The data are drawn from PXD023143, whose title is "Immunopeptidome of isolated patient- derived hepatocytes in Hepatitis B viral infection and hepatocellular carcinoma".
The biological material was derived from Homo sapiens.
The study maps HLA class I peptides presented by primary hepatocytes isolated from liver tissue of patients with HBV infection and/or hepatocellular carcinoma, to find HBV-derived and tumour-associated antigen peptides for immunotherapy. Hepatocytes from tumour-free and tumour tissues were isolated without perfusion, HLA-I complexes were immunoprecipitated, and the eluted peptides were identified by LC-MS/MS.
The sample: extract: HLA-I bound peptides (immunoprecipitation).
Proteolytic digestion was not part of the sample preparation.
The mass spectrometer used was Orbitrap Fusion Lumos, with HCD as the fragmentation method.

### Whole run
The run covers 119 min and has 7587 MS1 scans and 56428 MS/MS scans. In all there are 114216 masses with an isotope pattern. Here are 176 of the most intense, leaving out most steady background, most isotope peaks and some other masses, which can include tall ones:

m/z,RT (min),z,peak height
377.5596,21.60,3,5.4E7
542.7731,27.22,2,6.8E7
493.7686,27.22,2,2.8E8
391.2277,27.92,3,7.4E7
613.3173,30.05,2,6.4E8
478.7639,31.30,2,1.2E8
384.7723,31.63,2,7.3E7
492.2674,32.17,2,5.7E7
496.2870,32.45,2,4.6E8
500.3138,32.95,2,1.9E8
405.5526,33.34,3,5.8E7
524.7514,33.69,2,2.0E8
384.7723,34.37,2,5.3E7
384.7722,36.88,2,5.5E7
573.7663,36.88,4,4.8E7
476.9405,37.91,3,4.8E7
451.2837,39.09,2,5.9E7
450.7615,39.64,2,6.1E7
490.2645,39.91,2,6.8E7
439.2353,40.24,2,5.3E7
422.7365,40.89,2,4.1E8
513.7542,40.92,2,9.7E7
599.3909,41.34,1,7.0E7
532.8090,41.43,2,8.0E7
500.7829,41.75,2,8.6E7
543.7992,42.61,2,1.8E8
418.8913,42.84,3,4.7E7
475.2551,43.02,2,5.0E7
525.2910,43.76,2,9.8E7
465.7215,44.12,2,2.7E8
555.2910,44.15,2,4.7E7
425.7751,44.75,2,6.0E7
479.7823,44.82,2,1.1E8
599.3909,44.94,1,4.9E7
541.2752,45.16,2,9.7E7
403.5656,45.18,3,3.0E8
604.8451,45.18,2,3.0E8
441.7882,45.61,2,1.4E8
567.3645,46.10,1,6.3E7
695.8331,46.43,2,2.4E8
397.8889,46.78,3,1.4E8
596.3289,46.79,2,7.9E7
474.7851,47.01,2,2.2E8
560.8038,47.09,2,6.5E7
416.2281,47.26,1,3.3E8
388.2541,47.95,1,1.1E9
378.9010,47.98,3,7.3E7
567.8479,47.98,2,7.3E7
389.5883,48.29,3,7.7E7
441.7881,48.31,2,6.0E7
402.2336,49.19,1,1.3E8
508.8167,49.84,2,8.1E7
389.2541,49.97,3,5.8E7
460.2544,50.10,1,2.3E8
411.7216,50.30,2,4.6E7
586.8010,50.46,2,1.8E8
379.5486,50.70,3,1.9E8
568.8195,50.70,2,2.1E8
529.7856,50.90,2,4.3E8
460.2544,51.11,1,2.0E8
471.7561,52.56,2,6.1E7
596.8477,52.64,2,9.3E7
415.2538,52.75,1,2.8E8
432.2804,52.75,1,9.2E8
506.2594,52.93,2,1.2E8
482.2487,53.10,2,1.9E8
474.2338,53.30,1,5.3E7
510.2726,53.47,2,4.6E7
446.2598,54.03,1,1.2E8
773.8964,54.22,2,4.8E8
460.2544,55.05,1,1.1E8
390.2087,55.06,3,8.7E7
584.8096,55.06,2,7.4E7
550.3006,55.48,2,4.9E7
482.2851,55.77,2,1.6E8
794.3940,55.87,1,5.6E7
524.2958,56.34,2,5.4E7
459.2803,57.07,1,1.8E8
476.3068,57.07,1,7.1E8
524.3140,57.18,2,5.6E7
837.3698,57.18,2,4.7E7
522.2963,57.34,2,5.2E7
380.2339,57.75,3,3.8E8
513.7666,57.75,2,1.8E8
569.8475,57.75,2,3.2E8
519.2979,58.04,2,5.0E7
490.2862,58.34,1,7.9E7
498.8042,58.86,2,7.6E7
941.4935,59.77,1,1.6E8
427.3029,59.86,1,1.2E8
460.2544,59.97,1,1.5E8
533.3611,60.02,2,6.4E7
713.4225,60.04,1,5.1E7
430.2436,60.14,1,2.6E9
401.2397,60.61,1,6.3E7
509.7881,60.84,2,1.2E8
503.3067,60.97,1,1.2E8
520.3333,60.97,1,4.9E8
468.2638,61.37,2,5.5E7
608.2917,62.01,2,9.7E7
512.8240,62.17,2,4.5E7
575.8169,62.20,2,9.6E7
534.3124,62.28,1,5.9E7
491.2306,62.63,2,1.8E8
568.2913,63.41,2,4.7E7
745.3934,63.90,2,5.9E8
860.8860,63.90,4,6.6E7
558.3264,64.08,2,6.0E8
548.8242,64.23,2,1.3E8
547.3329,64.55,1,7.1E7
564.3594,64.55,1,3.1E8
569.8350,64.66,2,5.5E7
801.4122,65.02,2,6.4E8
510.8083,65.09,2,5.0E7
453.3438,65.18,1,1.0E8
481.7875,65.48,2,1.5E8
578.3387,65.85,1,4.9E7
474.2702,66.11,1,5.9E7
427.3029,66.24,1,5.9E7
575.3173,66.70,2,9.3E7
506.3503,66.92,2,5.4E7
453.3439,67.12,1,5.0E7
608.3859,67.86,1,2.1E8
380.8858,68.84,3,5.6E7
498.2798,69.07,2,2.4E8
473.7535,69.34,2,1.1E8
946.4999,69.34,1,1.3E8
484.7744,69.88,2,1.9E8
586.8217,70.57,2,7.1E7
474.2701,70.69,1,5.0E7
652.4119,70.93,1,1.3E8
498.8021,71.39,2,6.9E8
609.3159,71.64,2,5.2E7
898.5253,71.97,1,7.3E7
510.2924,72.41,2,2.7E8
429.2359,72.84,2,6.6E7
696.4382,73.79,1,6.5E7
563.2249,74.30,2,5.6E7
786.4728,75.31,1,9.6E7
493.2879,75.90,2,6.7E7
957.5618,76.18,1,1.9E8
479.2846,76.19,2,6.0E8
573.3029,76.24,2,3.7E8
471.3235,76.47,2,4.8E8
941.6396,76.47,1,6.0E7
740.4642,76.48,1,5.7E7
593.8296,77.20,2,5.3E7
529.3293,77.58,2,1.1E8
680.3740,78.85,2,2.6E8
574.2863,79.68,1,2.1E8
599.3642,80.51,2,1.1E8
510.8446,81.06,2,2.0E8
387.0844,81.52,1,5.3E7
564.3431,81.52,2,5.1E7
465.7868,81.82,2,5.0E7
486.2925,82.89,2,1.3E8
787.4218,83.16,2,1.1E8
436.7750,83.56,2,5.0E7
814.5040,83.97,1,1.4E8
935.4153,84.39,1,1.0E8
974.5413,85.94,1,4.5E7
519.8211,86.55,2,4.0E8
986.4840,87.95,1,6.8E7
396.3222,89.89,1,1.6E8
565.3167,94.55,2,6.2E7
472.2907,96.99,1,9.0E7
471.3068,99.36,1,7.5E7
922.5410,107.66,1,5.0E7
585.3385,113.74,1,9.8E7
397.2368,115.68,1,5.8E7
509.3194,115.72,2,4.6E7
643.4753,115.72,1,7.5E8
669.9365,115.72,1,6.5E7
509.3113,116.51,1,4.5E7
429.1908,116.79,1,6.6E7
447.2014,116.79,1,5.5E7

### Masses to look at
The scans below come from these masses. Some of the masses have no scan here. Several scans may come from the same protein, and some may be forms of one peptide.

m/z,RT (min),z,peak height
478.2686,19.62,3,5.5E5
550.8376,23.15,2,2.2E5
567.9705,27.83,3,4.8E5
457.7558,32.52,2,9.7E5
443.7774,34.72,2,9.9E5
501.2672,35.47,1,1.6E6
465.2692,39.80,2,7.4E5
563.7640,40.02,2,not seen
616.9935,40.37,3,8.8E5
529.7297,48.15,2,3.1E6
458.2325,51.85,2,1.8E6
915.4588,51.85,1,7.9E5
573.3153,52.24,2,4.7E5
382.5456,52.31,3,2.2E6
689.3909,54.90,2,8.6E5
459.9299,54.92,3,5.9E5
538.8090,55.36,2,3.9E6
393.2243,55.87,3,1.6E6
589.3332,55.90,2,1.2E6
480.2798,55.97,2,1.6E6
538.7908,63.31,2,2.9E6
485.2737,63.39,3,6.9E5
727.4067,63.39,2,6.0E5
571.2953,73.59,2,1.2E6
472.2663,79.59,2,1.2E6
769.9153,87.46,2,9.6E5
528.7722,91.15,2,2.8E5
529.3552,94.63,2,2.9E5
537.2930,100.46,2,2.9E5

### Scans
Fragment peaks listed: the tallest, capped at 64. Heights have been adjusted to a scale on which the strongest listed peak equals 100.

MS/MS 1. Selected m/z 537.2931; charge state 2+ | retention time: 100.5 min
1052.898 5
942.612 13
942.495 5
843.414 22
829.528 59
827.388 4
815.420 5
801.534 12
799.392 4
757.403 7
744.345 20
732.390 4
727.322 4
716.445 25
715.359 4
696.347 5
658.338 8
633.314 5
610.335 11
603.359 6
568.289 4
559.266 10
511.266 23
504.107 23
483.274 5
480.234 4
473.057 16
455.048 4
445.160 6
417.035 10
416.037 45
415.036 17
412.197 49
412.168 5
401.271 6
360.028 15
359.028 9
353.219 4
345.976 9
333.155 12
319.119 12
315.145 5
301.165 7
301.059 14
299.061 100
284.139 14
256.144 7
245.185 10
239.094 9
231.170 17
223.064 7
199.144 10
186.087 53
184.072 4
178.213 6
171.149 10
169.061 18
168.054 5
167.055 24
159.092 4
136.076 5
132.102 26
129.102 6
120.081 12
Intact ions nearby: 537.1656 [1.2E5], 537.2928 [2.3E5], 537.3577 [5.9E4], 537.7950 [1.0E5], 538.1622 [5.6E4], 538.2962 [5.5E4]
Peak labels:
- 132.102: y1
- 231.170: y2
- 186.087: b2
- 333.155: b3
- 744.345: b6
- 843.414: b7
- 169.061: b2-NH3
- 315.145: b3-H2O
- 412.197: b4-H2O
- 727.322: b6-NH3
- 815.420: a7
- 511.266: internal PWQV
- 559.266: internal QFPW
- 610.335: internal PWQVV
- 120.081: imm(F)
- 159.092: imm(W)
Top candidate: GQFPWQVVL
Posterior probability: 99%
From: Coagulation factor IX (F9, P00740)

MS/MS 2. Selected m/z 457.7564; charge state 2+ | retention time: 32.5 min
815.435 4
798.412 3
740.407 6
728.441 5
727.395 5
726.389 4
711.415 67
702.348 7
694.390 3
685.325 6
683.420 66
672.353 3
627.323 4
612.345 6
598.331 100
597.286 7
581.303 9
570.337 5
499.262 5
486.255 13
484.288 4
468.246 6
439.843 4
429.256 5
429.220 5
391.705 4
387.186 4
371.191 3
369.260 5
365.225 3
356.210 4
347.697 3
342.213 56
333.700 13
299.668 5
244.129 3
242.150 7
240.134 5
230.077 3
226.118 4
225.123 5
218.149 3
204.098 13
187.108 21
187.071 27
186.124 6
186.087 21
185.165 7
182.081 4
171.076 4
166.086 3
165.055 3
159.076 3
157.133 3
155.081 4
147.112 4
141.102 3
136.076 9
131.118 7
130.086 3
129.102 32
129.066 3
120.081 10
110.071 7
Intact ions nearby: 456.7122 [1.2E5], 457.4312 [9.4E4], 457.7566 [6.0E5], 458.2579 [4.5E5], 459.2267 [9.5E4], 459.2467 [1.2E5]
Peak labels:
- 204.098: y2
- 702.348: y6
- 815.435: y7
- 369.260: b3
- 484.288: b4
- 598.331: b5
- 299.668: b5++
- 711.415: b6
- 356.210: b6++
- 186.087: y2-H2O
- 187.071: y2-NH3
- 685.325: y6-NH3
- 798.412: y7-NH3
- 581.303: b5-NH3
- 694.390: b6-NH3
- 347.697: b6-NH3++
- 185.165: a2
- 570.337: a5
- 683.420: a6
- 499.262: internal LRDN
Top candidate: VLRDNIQG
Posterior probability: 95%
From: Histone H4 (H4C1, P62805)

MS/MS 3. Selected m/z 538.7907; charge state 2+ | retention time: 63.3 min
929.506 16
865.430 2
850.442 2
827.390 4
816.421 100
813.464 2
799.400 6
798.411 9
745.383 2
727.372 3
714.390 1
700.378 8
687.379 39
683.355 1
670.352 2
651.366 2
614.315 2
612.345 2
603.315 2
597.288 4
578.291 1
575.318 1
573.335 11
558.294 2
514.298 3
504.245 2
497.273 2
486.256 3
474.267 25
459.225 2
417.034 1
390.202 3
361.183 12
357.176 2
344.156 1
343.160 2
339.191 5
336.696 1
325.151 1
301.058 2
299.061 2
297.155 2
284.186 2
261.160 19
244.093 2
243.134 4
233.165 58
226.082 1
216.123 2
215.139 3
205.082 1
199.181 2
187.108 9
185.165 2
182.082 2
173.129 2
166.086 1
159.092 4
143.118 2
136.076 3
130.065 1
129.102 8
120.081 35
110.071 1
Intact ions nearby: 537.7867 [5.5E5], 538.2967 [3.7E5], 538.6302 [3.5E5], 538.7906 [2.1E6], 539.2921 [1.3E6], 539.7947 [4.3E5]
Peak labels:
- 205.082: y2
- 361.183: y3
- 474.267: y4
- 573.335: y5
- 687.379: y6
- 816.421: y7
- 929.506: y8
- 261.160: b2
- 390.202: b3
- 504.245: b4
- 603.315: b5
- 344.156: y3-NH3
- 670.352: y6-NH3
- 798.411: y7-H2O
- 799.400: y7-NH3
- 233.165: a2
- 575.318: a5
- 215.139: internal LE-CO
- 226.082: internal EN-H2O
- 243.134: internal LE
- 244.093: internal EN
- 325.151: internal ENV-H2O
- 343.160: internal ENV
- 357.176: internal LEN
- 120.081: imm(F)
Top candidate: FLENVIRDA
Posterior probability: 99%
From: Histone H4 (H4C1, P62805)

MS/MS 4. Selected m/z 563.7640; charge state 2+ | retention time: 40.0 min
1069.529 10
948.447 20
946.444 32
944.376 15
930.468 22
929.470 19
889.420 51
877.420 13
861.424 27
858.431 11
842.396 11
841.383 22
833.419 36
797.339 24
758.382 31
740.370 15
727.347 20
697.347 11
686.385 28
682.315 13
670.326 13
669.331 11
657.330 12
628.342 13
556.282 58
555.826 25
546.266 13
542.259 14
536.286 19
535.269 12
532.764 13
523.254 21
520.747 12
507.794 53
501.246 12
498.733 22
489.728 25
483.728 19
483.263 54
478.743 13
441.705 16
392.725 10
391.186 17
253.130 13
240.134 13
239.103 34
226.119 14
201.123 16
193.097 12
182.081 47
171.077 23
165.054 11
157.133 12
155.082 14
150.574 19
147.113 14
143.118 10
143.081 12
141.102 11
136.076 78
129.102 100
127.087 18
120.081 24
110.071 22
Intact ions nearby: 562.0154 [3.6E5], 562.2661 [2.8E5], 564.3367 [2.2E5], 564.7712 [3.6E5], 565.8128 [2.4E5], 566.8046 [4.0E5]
Peak labels:
- 147.113: y1
- 523.254: y5
- 670.326: y6
- 727.347: y7
- 841.383: y8
- 129.102: y1-H2O
- 201.123: y2-NH3
- 253.130: y5-H2O++
- 120.081: imm(F)
Top candidate: GDINGFSAM[+15.9949]AK
Posterior probability: 90%
From: Alpha-aminoadipic semialdehyde synthase, mitochondrial (AASS, Q9UDR5)

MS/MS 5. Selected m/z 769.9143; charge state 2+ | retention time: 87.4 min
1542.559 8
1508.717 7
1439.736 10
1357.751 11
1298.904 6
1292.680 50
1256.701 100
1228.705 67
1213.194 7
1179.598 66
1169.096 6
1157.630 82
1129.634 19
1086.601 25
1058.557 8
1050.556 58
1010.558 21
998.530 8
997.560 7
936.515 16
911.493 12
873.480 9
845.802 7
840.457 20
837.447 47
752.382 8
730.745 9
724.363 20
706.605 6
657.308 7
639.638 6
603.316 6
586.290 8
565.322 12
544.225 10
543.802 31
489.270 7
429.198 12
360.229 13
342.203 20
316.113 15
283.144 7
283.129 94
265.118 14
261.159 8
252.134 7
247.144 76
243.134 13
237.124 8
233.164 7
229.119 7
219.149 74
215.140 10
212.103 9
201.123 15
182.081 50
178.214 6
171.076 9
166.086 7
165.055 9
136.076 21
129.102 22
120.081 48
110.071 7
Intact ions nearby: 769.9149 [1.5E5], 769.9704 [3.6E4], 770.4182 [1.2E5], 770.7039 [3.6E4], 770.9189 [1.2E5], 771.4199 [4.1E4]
Peak labels:
- 182.081: y1
- 283.129: y2
- 724.363: y6
- 837.447: y7
- 936.515: y8
- 1050.556: y9
- 1179.598: y10
- 1292.680: y11
- 247.144: b2
- 360.229: b3
- 489.270: b4
- 603.316: b5
- 1086.601: b9
- 543.802: b9++
- 1157.630: b10
- 1256.701: b11
- 1357.751: b12
- 265.118: y2-H2O
- 586.290: b5-NH3
- 219.149: a2
- 1129.634: a10
- 1228.705: a11
- 201.123: internal VT
- 215.140: internal LE-CO
- 233.164: internal FL-CO
- 243.134: internal LE
- 261.159: internal FL
- 120.081: imm(F)
- 136.076: imm(Y)
Top candidate: VFLENVIRDAVTY
Posterior probability: 99%
From: Histone H4 (H4C1, P62805)

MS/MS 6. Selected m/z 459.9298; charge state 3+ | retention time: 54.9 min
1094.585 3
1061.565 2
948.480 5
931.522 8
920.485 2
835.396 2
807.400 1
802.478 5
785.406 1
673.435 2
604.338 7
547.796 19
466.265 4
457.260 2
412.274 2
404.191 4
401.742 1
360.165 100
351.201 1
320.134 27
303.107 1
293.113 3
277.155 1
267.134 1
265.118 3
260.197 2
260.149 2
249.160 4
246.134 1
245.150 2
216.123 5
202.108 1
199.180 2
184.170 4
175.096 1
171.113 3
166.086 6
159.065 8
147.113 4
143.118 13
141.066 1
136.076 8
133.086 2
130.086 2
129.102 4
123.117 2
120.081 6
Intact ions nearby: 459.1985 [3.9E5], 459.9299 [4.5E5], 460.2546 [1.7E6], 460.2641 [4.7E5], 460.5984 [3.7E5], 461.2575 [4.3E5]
Peak labels:
- 147.113: y1
- 260.197: y2
- 673.435: y6
- 802.478: y7
- 401.742: y7++
- 931.522: y8
- 466.265: y8++
- 1094.585: y9
- 547.796: y9++
- 604.338: y10++
- 171.113: b2
- 129.102: y1-H2O
- 130.086: y1-NH3
- 457.260: y8-H2O++
- 143.118: a2
- 136.076: imm(Y)
Top candidate: GLIYEETRGVLK
Posterior probability: 99%
From: Histone H4 (H4C1, P62805)

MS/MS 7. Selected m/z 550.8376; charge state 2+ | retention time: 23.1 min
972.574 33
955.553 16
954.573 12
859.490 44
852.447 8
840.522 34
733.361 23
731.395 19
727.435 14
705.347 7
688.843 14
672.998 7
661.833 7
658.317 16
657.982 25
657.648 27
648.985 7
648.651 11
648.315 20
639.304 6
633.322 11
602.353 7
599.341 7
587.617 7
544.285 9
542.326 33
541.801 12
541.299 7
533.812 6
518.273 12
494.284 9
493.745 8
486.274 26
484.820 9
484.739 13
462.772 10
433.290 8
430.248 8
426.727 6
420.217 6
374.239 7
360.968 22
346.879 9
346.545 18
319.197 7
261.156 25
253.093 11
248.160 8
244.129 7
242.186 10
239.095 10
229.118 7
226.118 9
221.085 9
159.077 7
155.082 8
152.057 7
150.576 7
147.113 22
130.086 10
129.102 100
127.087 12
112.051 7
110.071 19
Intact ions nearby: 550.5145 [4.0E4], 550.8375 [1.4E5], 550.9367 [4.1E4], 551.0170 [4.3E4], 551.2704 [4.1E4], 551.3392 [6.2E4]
Peak labels:
- 147.113: y1
- 261.156: y2
- 374.239: y3
- 602.353: y5
- 731.395: y6
- 859.490: y7
- 430.248: y7++
- 972.574: y8
- 242.186: b2
- 727.435: b6
- 840.522: b7
- 129.102: y1-H2O
- 130.086: y1-NH3
- 244.129: y2-NH3
- 955.553: y8-NH3
- 542.326: parent-NH3++
Top candidate: KLKEEVINK
Posterior probability: 99%
From: Cilia- and flagella-associated protein 36 (CFAP36, Q96G28)

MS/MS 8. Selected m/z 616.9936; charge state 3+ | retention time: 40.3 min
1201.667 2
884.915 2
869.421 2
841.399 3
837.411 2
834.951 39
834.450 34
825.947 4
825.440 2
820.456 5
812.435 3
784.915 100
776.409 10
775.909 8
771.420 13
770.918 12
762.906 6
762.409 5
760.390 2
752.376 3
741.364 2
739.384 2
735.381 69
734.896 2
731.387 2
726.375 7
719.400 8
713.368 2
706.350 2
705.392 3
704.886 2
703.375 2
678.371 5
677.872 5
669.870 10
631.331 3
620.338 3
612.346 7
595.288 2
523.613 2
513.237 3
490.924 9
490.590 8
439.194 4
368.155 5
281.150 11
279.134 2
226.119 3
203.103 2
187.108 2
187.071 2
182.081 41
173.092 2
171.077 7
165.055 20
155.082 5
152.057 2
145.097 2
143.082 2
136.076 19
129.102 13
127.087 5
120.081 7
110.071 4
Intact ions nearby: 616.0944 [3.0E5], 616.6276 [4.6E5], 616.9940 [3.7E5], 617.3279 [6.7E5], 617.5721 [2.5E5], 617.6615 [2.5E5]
Peak labels:
- 182.081: y1
- 281.150: y2
- 368.155: b3
- 439.194: b4
- 612.346: b11++
- 677.872: b12++
- 735.381: b13++
- 784.915: b14++
- 834.450: b15++
- 726.375: b13-H2O++
- 775.909: b14-H2O++
- 825.440: b15-H2O++
- 203.103: a2
- 145.097: internal TA-CO
- 155.082: internal TA-H2O
- 173.092: internal TA
- 110.071: imm(H)
- 136.076: imm(Y)
- 678.371: b12++ isotope
- 776.409: b14-H2O++ isotope
- 825.947: b15-H2O++ isotope
- 834.951: b15++ isotope
Top candidate: TEHAKRKTVTAMDVVY
Posterior probability: 90%
From: Histone H4 (H4C1, P62805)

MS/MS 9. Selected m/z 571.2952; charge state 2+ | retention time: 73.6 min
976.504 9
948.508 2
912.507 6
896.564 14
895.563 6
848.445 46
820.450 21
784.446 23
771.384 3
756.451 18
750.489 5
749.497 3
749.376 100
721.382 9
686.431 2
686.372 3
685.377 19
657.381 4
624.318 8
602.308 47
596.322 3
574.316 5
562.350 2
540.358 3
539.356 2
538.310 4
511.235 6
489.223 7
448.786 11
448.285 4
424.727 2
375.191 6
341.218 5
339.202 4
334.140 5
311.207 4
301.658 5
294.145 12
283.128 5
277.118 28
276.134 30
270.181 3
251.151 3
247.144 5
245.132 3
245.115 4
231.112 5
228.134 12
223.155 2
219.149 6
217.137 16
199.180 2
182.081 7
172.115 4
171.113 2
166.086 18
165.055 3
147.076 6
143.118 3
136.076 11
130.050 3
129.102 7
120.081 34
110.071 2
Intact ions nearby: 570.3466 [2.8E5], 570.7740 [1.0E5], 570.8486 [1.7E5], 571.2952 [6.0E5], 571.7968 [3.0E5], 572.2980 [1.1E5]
Peak labels:
- 166.086: y1
- 294.145: y2
- 489.223: b4
- 245.115: b4++
- 602.308: b5
- 301.658: b5++
- 749.376: b6
- 375.191: b6++
- 848.445: b7
- 424.727: b7++
- 976.504: b8
- 276.134: y2-H2O
- 277.118: y2-NH3
- 538.310: b5-CH4SO
- 685.377: b6-CH4SO
- 784.446: b7-CH4SO
- 912.507: b8-CH4SO
- 574.316: a5
- 721.382: a6
- 820.450: a7
- 948.508: a8
- 219.149: internal FV-CO
- 228.134: internal VQ
- 247.144: internal FV
- 120.081: imm(F)
Top candidate: RM[+15.9949]NALFVQF
Posterior probability: 99%
From: Transmembrane protein 35B (TMEM35B, Q8NCS4)

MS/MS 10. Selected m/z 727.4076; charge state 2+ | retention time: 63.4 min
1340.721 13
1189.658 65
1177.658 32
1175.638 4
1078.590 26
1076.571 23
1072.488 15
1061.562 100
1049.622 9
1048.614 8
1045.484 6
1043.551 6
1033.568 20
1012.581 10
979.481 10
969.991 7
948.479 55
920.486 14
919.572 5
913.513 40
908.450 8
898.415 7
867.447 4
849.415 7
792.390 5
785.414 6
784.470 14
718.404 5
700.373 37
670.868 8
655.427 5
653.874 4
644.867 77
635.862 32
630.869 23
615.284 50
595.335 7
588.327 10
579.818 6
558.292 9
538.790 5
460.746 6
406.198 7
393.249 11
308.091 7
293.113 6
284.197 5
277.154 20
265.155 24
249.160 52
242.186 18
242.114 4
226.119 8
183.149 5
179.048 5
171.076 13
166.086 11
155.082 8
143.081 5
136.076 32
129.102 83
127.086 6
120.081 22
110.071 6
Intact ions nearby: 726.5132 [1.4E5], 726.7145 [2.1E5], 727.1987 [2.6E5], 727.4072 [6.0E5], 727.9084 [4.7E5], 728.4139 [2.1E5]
Peak labels:
- 166.086: y1
- 265.155: y2
- 393.249: y3
- 919.572: y8
- 1048.614: y9
- 1177.658: y10
- 1340.721: y11
- 670.868: y11++
- 277.154: b2
- 406.198: b3
- 792.390: b6
- 849.415: b7
- 948.479: b8
- 1061.562: b9
- 1189.658: b10
- 595.335: b10++
- 644.867: b11++
- 1043.551: b9-H2O
- 635.862: b11-H2O++
- 249.160: a2
- 920.486: a8
- 1033.568: a9
- 718.404: parent-H2O++
- 242.186: internal LK
- 293.113: internal YE
- 120.081: imm(F)
- 136.076: imm(Y)
- 1049.622: y9 isotope
Top candidate: IYEETRGVLKVF
Posterior probability: 99%
From: Histone H4 (H4C1, P62805)

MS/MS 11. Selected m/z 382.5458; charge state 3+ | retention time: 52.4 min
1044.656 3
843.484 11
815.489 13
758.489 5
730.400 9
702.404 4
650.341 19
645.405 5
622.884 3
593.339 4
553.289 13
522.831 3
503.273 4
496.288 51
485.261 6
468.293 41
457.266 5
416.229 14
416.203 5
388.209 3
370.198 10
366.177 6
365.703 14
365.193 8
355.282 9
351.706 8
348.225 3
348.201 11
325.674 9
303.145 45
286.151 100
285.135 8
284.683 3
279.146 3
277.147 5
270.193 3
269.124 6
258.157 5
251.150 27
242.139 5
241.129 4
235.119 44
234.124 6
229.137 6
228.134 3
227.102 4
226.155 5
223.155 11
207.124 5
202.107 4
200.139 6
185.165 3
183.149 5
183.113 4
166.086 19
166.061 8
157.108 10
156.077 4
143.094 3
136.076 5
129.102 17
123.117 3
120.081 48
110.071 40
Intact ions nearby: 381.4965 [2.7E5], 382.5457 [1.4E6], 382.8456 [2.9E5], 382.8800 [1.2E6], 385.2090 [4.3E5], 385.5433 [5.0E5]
Peak labels:
- 166.086: y1
- 303.145: y2
- 416.229: y3
- 553.289: y4
- 277.147: y4++
- 650.341: y5
- 325.674: y5++
- 286.151: b2
- 496.288: b4
- 593.339: b5
- 730.400: b6
- 365.703: b6++
- 843.484: b7
- 285.135: y2-H2O
- 269.124: b2-NH3
- 365.193: b3-H2O
- 366.177: b3-NH3
- 258.157: a2
- 468.293: a4
- 702.404: a6
- 815.489: a7
- 207.124: internal PH-CO
- 223.155: internal HL-CO
- 227.102: internal EP
- 235.119: internal PH
- 251.150: internal HL
- 348.201: internal LPH
- 388.209: internal HLH
- 485.261: internal PHLH
- 110.071: imm(H)
- 120.081: imm(F)
Top candidate: REPLPHLHF
Posterior probability: 99%
From: NAD-dependent protein deacetylase sirtuin-1 (SIRT1, Q96EB6)

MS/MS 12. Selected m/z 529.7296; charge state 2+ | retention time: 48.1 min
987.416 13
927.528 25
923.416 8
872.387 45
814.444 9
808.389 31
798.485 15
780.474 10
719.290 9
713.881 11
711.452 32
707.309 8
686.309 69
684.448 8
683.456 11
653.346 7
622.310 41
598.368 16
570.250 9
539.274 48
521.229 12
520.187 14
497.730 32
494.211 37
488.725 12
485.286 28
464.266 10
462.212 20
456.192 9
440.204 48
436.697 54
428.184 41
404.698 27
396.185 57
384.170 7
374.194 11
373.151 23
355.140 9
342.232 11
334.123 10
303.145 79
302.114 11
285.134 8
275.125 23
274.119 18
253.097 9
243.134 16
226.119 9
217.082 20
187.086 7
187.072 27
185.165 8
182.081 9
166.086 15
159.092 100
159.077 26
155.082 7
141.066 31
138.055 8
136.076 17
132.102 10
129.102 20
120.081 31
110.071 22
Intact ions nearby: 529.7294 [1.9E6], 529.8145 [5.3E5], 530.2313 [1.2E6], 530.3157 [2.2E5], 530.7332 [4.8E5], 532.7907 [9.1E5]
Peak labels:
- 166.086: y1
- 303.145: y2
- 440.204: y3
- 539.274: y4
- 686.309: y5
- 872.387: y6
- 436.697: y6++
- 987.416: y7
- 494.211: y7++
- 187.072: b2
- 373.151: b3
- 520.187: b4
- 285.134: y2-H2O
- 622.310: y5-CH4SO
- 808.389: y6-CH4SO
- 404.698: y6-CH4SO++
- 923.416: y7-CH4SO
- 462.212: y7-CH4SO++
- 355.140: b3-H2O
- 159.077: a2
- 497.730: parent-CH4SO++
- 274.119: internal DW-CO
- 275.125: internal HH
- 302.114: internal DW
- 334.123: internal WM[+15.9949]
- 374.194: internal VHH
- 384.170: internal M[+15.9949]VH
- 521.229: internal M[+15.9949]VHH
- 570.250: internal WM[+15.9949]VH
- 110.071: imm(H)
- 120.081: imm(F)
- 159.092: imm(W)
Top candidate: ADWM[+15.9949]VHHF
Posterior probability: 99%
From: Solute carrier family 41 member 2 (SLC41A2, Q96JW4)

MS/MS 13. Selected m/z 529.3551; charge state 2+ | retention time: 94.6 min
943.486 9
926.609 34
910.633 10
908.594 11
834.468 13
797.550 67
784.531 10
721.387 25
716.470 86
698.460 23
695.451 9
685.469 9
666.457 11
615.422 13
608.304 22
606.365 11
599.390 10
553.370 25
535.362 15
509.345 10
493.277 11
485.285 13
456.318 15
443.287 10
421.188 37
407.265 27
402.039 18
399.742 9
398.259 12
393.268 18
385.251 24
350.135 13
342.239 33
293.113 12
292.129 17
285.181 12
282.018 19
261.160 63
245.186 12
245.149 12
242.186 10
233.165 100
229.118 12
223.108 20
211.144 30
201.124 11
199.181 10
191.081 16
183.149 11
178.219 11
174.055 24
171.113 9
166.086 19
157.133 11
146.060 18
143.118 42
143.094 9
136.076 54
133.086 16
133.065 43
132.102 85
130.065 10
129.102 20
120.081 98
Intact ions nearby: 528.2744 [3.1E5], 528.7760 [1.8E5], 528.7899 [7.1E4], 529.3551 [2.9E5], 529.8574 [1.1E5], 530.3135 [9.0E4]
Peak labels:
- 132.102: y1
- 245.186: y2
- 342.239: y3
- 443.287: y4
- 797.550: y7
- 910.633: y8
- 261.160: b2
- 615.422: b5
- 716.470: b6
- 407.265: b7++
- 926.609: b8
- 666.457: y6-H2O
- 698.460: b6-H2O
- 398.259: b7-H2O++
- 908.594: b8-H2O
- 233.165: a2
- 183.149: internal PL-CO
- 211.144: internal PL
- 242.186: internal LK
- 456.318: internal LKLT
- 120.081: imm(F)
Top candidate: FLLKLTPLL
Posterior probability: 99%
From: Mediator of RNA polymerase II transcription subunit 24 (MED24, O75448)

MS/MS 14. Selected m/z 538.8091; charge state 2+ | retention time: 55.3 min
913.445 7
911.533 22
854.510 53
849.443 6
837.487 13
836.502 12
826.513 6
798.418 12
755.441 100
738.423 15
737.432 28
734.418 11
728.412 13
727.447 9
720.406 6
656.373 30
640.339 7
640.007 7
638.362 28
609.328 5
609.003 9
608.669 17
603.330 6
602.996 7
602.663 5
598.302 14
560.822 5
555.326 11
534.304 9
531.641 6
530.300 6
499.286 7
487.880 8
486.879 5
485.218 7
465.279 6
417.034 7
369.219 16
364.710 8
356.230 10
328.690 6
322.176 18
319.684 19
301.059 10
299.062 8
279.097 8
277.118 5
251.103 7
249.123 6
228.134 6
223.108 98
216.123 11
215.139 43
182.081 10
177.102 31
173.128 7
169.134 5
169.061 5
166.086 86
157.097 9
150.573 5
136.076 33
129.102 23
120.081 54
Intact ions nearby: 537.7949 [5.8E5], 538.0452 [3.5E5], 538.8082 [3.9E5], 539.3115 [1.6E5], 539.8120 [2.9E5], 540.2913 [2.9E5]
Peak labels:
- 166.086: y1
- 223.108: y2
- 322.176: y3
- 356.230: b3
- 555.326: b5
- 656.373: b6
- 328.690: b6++
- 755.441: b7
- 854.510: b8
- 911.533: b9
- 638.362: b6-H2O
- 319.684: b6-H2O++
- 737.432: b7-H2O
- 369.219: b7-H2O++
- 836.502: b8-H2O
- 837.487: b8-NH3
- 727.447: a7
- 826.513: a8
- 530.300: parent-NH3++
- 129.102: internal VG-CO
- 157.097: internal VG
- 228.134: internal QV
- 120.081: imm(F)
Top candidate: KQVQATVVGF
Posterior probability: 99%
From: Solute carrier family 41 member 2 (SLC41A2, Q96JW4)

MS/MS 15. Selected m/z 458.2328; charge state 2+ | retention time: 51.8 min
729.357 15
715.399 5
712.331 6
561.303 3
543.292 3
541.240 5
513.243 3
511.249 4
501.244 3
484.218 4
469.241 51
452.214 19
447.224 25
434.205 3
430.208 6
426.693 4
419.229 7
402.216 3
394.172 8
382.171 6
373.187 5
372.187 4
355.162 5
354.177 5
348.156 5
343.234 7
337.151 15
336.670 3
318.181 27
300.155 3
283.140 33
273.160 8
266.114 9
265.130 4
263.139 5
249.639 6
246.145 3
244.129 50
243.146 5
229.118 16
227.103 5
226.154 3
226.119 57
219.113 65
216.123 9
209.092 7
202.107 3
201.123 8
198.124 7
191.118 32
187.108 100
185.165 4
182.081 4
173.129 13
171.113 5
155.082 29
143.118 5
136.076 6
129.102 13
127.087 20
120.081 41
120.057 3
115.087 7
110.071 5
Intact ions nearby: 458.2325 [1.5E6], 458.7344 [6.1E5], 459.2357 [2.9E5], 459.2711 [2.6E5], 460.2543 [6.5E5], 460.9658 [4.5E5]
Peak labels:
- 187.108: y2
- 244.129: y3
- 372.187: y4
- 469.241: y5
- 219.113: b2
- 318.181: b3
- 447.224: b4
- 729.357: b7
- 226.119: y3-H2O
- 354.177: y4-H2O
- 355.162: y4-NH3
- 452.214: y5-NH3
- 712.331: b7-NH3
- 191.118: a2
- 419.229: a4
- 127.087: internal GP-CO
- 143.118: internal AV-CO
- 155.082: internal GP
- 171.113: internal AV
- 201.123: internal VE-CO
- 209.092: internal EP-H2O
- 227.103: internal EP
- 229.118: internal VE
- 283.140: internal PQG
- 300.155: internal AVE
- 120.081: imm(F)
Top candidate: FAVEPQGPA
Posterior probability: 99%
From: Nucleoporin NUP35 (NUP35, Q8NFH5)

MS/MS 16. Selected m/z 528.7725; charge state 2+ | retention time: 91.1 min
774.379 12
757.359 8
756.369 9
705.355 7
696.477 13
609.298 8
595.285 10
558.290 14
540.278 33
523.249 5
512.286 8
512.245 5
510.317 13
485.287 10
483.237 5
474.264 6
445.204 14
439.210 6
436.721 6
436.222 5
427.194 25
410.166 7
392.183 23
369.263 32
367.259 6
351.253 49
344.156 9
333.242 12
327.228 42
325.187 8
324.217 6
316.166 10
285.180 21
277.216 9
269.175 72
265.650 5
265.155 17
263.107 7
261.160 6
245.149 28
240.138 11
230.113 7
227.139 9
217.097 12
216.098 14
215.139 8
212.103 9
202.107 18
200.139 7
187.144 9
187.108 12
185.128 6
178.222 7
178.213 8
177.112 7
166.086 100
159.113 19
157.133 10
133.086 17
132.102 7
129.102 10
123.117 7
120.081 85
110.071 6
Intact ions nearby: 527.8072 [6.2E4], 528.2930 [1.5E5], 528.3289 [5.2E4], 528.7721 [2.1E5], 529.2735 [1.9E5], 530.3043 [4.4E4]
Peak labels:
- 166.086: y1
- 265.155: y2
- 216.098: b2
- 344.156: b3
- 445.204: b4
- 558.290: b5
- 705.355: b6
- 427.194: b4-H2O
- 540.278: b5-H2O
- 774.379: b7-H2O
- 120.081: imm(F)
Top candidate: SQQTIFSVF
Posterior probability: 99%
From: DNA ligase 4 (LIG4, P49917)

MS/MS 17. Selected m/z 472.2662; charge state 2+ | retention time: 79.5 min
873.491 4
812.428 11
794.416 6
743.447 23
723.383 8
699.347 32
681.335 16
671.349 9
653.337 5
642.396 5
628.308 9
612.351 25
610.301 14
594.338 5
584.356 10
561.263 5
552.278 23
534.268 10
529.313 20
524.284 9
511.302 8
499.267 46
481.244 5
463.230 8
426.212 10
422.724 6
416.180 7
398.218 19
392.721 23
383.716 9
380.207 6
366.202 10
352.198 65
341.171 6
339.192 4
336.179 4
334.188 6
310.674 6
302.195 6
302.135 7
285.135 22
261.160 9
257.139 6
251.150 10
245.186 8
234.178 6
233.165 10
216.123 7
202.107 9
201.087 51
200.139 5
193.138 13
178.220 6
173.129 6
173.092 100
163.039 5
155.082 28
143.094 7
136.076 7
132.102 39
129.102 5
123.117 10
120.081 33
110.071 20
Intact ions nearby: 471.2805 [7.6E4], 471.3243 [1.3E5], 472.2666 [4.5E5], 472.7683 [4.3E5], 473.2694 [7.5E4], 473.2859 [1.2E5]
Peak labels:
- 132.102: y1
- 245.186: y2
- 529.313: y4
- 642.396: y5
- 743.447: y6
- 201.087: b2
- 302.135: b3
- 552.278: b5
- 699.347: b6
- 812.428: b7
- 511.302: y4-H2O
- 534.268: b5-H2O
- 681.335: b6-H2O
- 341.171: b6-H2O++
- 794.416: b7-H2O
- 173.092: a2
- 524.284: a5
- 671.349: a6
- 233.165: internal FL-CO
- 251.150: internal LH
- 257.139: internal HF-CO
- 261.160: internal FL
- 285.135: internal HF
- 334.188: internal TLH-H2O
- 352.198: internal TLH
- 398.218: internal LHF
- 481.244: internal ETLH
- 499.267: internal TLHF
- 110.071: imm(H)
- 120.081: imm(F)
Top candidate: AETLHFLL
Posterior probability: 99%
From: E3 ubiquitin-protein ligase TRIP12 (TRIP12, Q14669)

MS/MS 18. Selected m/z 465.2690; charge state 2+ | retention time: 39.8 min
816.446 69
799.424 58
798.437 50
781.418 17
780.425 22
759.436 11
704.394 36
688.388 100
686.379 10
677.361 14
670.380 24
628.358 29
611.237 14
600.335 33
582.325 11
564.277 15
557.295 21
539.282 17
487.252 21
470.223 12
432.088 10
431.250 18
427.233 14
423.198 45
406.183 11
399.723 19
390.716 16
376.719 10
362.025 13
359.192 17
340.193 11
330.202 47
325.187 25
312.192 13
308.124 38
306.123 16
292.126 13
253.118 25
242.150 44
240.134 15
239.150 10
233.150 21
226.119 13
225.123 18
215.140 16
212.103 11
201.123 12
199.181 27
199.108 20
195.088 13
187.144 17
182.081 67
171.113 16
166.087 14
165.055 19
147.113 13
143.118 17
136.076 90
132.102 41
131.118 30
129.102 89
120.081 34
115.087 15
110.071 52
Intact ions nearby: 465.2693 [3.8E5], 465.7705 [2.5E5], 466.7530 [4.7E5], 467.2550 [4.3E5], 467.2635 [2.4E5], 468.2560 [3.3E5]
Peak labels:
- 132.102: y1
- 233.150: y2
- 330.202: y3
- 431.250: y4
- 688.388: y6
- 816.446: y7
- 242.150: b2
- 600.335: b5
- 798.437: b7
- 399.723: b7++
- 215.140: y2-H2O
- 312.192: y3-H2O
- 670.380: y6-H2O
- 799.424: y7-NH3
- 225.123: b2-NH3
- 582.325: b5-H2O
- 340.193: b6-H2O++
- 780.425: b7-H2O
- 390.716: b7-H2O++
- 359.192: internal KET
- 487.252: internal QKET
Top candidate: IQKETPTL
Posterior probability: 95%
From: Patatin-like phospholipase domain-containing protein 6 (PNPLA6, Q8IY17)

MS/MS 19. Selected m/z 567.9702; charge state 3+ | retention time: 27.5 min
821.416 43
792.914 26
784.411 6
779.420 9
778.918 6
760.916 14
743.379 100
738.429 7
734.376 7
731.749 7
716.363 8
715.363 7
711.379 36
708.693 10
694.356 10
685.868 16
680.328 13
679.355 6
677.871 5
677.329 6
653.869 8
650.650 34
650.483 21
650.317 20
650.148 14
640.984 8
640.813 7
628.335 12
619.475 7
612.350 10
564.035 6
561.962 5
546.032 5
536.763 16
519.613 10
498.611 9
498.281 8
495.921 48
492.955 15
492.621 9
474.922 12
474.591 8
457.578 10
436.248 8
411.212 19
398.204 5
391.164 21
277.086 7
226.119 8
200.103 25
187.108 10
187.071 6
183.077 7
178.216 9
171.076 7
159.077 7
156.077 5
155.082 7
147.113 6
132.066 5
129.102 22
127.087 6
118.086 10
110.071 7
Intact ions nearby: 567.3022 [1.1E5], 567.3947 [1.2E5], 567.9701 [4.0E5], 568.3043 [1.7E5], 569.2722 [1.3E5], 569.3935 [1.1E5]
Peak labels:
- 118.086: y1
- 612.350: b11++
- 685.868: b12++
- 743.379: b13++
- 792.914: b14++
- 734.376: b13-H2O++
- 784.411: b14-NH3++
- 561.962: parent-H2O+++
- 110.071: imm(H)
Top candidate: TEHAKRKTVTAM[+15.9949]DVV
Posterior probability: 90%
From: Histone H4 (H4C1, P62805)

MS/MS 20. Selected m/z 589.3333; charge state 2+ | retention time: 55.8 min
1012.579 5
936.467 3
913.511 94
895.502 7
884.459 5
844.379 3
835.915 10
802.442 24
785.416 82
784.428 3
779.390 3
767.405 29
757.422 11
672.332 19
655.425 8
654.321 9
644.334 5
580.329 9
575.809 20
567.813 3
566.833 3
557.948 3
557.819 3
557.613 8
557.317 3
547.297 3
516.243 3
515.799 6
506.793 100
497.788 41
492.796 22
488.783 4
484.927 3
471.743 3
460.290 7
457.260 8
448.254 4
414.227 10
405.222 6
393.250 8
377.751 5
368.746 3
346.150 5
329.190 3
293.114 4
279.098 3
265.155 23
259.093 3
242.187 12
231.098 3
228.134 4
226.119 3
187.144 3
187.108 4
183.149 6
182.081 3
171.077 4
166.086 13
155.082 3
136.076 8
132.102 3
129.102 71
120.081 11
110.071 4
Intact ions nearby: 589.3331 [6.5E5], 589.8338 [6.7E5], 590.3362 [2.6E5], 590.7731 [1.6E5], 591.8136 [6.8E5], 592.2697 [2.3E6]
Against scan 10, this peptide measures about 276.15 Da lighter. The peaks in common include scan 10's y1, y2 and y3. Moved by the same mass, divided by the ion's charge: that scan's b6 to 516.243 (b4 here), b8 to 672.332 (b6 here), b9 to 785.416 (b7 here), b10 to 913.511 (b8 here), b10++ to 457.260 (b8++ here).
Peak labels:
- 166.086: y1
- 265.155: y2
- 393.250: y3
- 460.290: y8++
- 259.093: b2
- 516.243: b4
- 672.332: b6
- 785.416: b7
- 913.511: b8
- 457.260: b8++
- 1012.579: b9
- 506.793: b9++
- 654.321: b6-H2O
- 767.405: b7-H2O
- 895.502: b8-H2O
- 448.254: b8-H2O++
- 497.788: b9-H2O++
- 231.098: a2
- 644.334: a6
- 757.422: a7
- 580.329: parent-H2O++
- 242.187: internal LK
- 120.081: imm(F)
Top candidate: EETRGVLKVF
Posterior probability: 99%
From: Histone H4 (H4C1, P62805)

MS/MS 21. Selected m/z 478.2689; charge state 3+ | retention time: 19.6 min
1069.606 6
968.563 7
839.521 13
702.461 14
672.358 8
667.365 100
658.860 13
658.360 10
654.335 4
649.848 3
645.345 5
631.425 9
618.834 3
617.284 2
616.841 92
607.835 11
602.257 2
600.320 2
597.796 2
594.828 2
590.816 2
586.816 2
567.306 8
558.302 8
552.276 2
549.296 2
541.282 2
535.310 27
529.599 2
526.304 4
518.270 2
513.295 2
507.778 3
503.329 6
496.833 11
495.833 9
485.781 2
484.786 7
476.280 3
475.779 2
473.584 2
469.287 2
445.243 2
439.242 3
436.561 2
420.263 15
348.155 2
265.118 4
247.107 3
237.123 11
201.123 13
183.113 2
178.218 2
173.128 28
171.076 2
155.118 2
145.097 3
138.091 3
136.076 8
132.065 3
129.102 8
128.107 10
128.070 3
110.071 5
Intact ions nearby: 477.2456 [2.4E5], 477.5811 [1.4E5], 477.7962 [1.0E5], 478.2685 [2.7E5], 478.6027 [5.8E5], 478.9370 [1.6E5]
Peak labels:
- 503.329: y4
- 631.425: y5
- 702.461: y6
- 839.521: y7
- 420.263: y7++
- 968.563: y8
- 484.786: y8++
- 1069.606: y9
- 535.310: y9++
- 616.841: y10++
- 667.365: y11++
- 445.243: y11+++
- 201.123: b2
- 607.835: b10++
- 658.360: b11++
- 475.779: y8-H2O++
- 526.304: y9-H2O++
- 183.113: b2-H2O
- 649.848: b11-NH3++
- 173.128: a2
- 237.123: internal TY-CO
- 247.107: internal TY-H2O
- 265.118: internal TY
- 110.071: imm(H)
- 136.076: imm(Y)
- 476.280: y8-H2O++ isotope
- 658.860: b11++ isotope
Top candidate: VTYTEHAKRKTV
Posterior probability: 99%
From: Histone H4 (H4C1, P62805)

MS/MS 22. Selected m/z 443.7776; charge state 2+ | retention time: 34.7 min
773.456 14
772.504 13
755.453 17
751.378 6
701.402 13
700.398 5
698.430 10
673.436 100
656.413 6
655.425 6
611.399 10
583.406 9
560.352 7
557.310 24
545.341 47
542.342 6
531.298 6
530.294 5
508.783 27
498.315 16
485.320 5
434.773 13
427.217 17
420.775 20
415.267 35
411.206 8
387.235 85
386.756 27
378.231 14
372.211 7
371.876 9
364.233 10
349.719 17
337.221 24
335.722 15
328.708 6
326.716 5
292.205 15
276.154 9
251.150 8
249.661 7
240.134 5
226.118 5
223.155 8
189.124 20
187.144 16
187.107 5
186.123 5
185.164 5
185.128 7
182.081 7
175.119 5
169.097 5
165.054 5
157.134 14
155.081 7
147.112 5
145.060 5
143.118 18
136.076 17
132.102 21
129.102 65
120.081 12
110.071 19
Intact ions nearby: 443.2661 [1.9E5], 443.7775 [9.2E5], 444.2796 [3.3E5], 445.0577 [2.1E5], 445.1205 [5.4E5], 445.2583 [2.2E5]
Peak labels:
- 132.102: y1
- 189.124: y2
- 276.154: y3
- 545.341: y5
- 673.436: y6
- 337.221: y6++
- 772.504: y7
- 386.756: y7++
- 415.267: y8++
- 498.315: b5
- 249.661: b5++
- 611.399: b6
- 698.430: b7
- 349.719: b7++
- 755.453: b8
- 378.231: b8++
- 655.425: y6-H2O
- 656.413: y6-NH3
- 328.708: y6-NH3++
- 186.123: a3
- 583.406: a6
- 434.773: parent-H2O++
- 145.060: internal SG
- 485.320: internal KRIS
Top candidate: GGVKRISGL
Posterior probability: 99%
From: Histone H4 (H4C1, P62805)

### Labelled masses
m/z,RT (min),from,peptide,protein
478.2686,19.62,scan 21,VTYTEHAKRKTV,H4C1
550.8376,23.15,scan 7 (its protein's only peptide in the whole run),KLKEEVINK,CFAP36 (rests on one peptide)
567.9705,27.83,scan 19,TEHAKRKTVTAM[+15.9949]DVV,H4C1
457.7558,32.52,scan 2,VLRDNIQG,H4C1
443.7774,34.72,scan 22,GGVKRISGL,H4C1
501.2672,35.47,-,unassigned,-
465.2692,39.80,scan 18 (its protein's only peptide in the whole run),IQKETPTL,PNPLA6 (rests on one peptide)
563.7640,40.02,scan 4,GDINGFSAM[+15.9949]AK,AASS
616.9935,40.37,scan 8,TEHAKRKTVTAMDVVY,H4C1
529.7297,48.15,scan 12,ADWM[+15.9949]VHHF,SLC41A2
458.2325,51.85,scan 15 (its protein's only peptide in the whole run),FAVEPQGPA,NUP35 (rests on one peptide)
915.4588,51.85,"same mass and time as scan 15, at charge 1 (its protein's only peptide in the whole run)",FAVEPQGPA,NUP35 (rests on one peptide)
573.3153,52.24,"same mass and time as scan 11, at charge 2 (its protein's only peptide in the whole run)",REPLPHLHF,SIRT1 (rests on one peptide)
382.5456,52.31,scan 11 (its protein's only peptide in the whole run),REPLPHLHF,SIRT1 (rests on one peptide)
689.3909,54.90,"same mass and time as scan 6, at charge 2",GLIYEETRGVLK,H4C1
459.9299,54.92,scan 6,GLIYEETRGVLK,H4C1
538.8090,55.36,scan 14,KQVQATVVGF,SLC41A2
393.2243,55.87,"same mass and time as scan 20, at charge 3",EETRGVLKVF,H4C1
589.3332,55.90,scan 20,EETRGVLKVF,H4C1
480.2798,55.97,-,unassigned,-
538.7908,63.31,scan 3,FLENVIRDA,H4C1
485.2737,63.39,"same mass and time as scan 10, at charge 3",IYEETRGVLKVF,H4C1
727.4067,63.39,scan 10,IYEETRGVLKVF,H4C1
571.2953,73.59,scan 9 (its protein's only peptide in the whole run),RM[+15.9949]NALFVQF,TMEM35B (rests on one peptide)
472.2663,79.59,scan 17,AETLHFLL,TRIP12
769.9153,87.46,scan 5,VFLENVIRDAVTY,H4C1
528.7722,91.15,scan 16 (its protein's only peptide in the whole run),SQQTIFSVF,LIG4 (rests on one peptide)
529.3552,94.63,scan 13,FLLKLTPLL,MED24
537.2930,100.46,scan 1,GQFPWQVVL,F9

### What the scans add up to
- Scans 2, 3, 5, 6, 8, 10, 19, 20, 21 and 22: 10 peptides of Histone H4 (H4C1, P62805). These scans cover residues 22-29 and 42-89 of its 103 residues.
- Scans 12 and 14: 2 peptides of Solute carrier family 41 member 2 (SLC41A2, Q96JW4). These scans cover residues 244-253 and 520-527 of its 573 residues.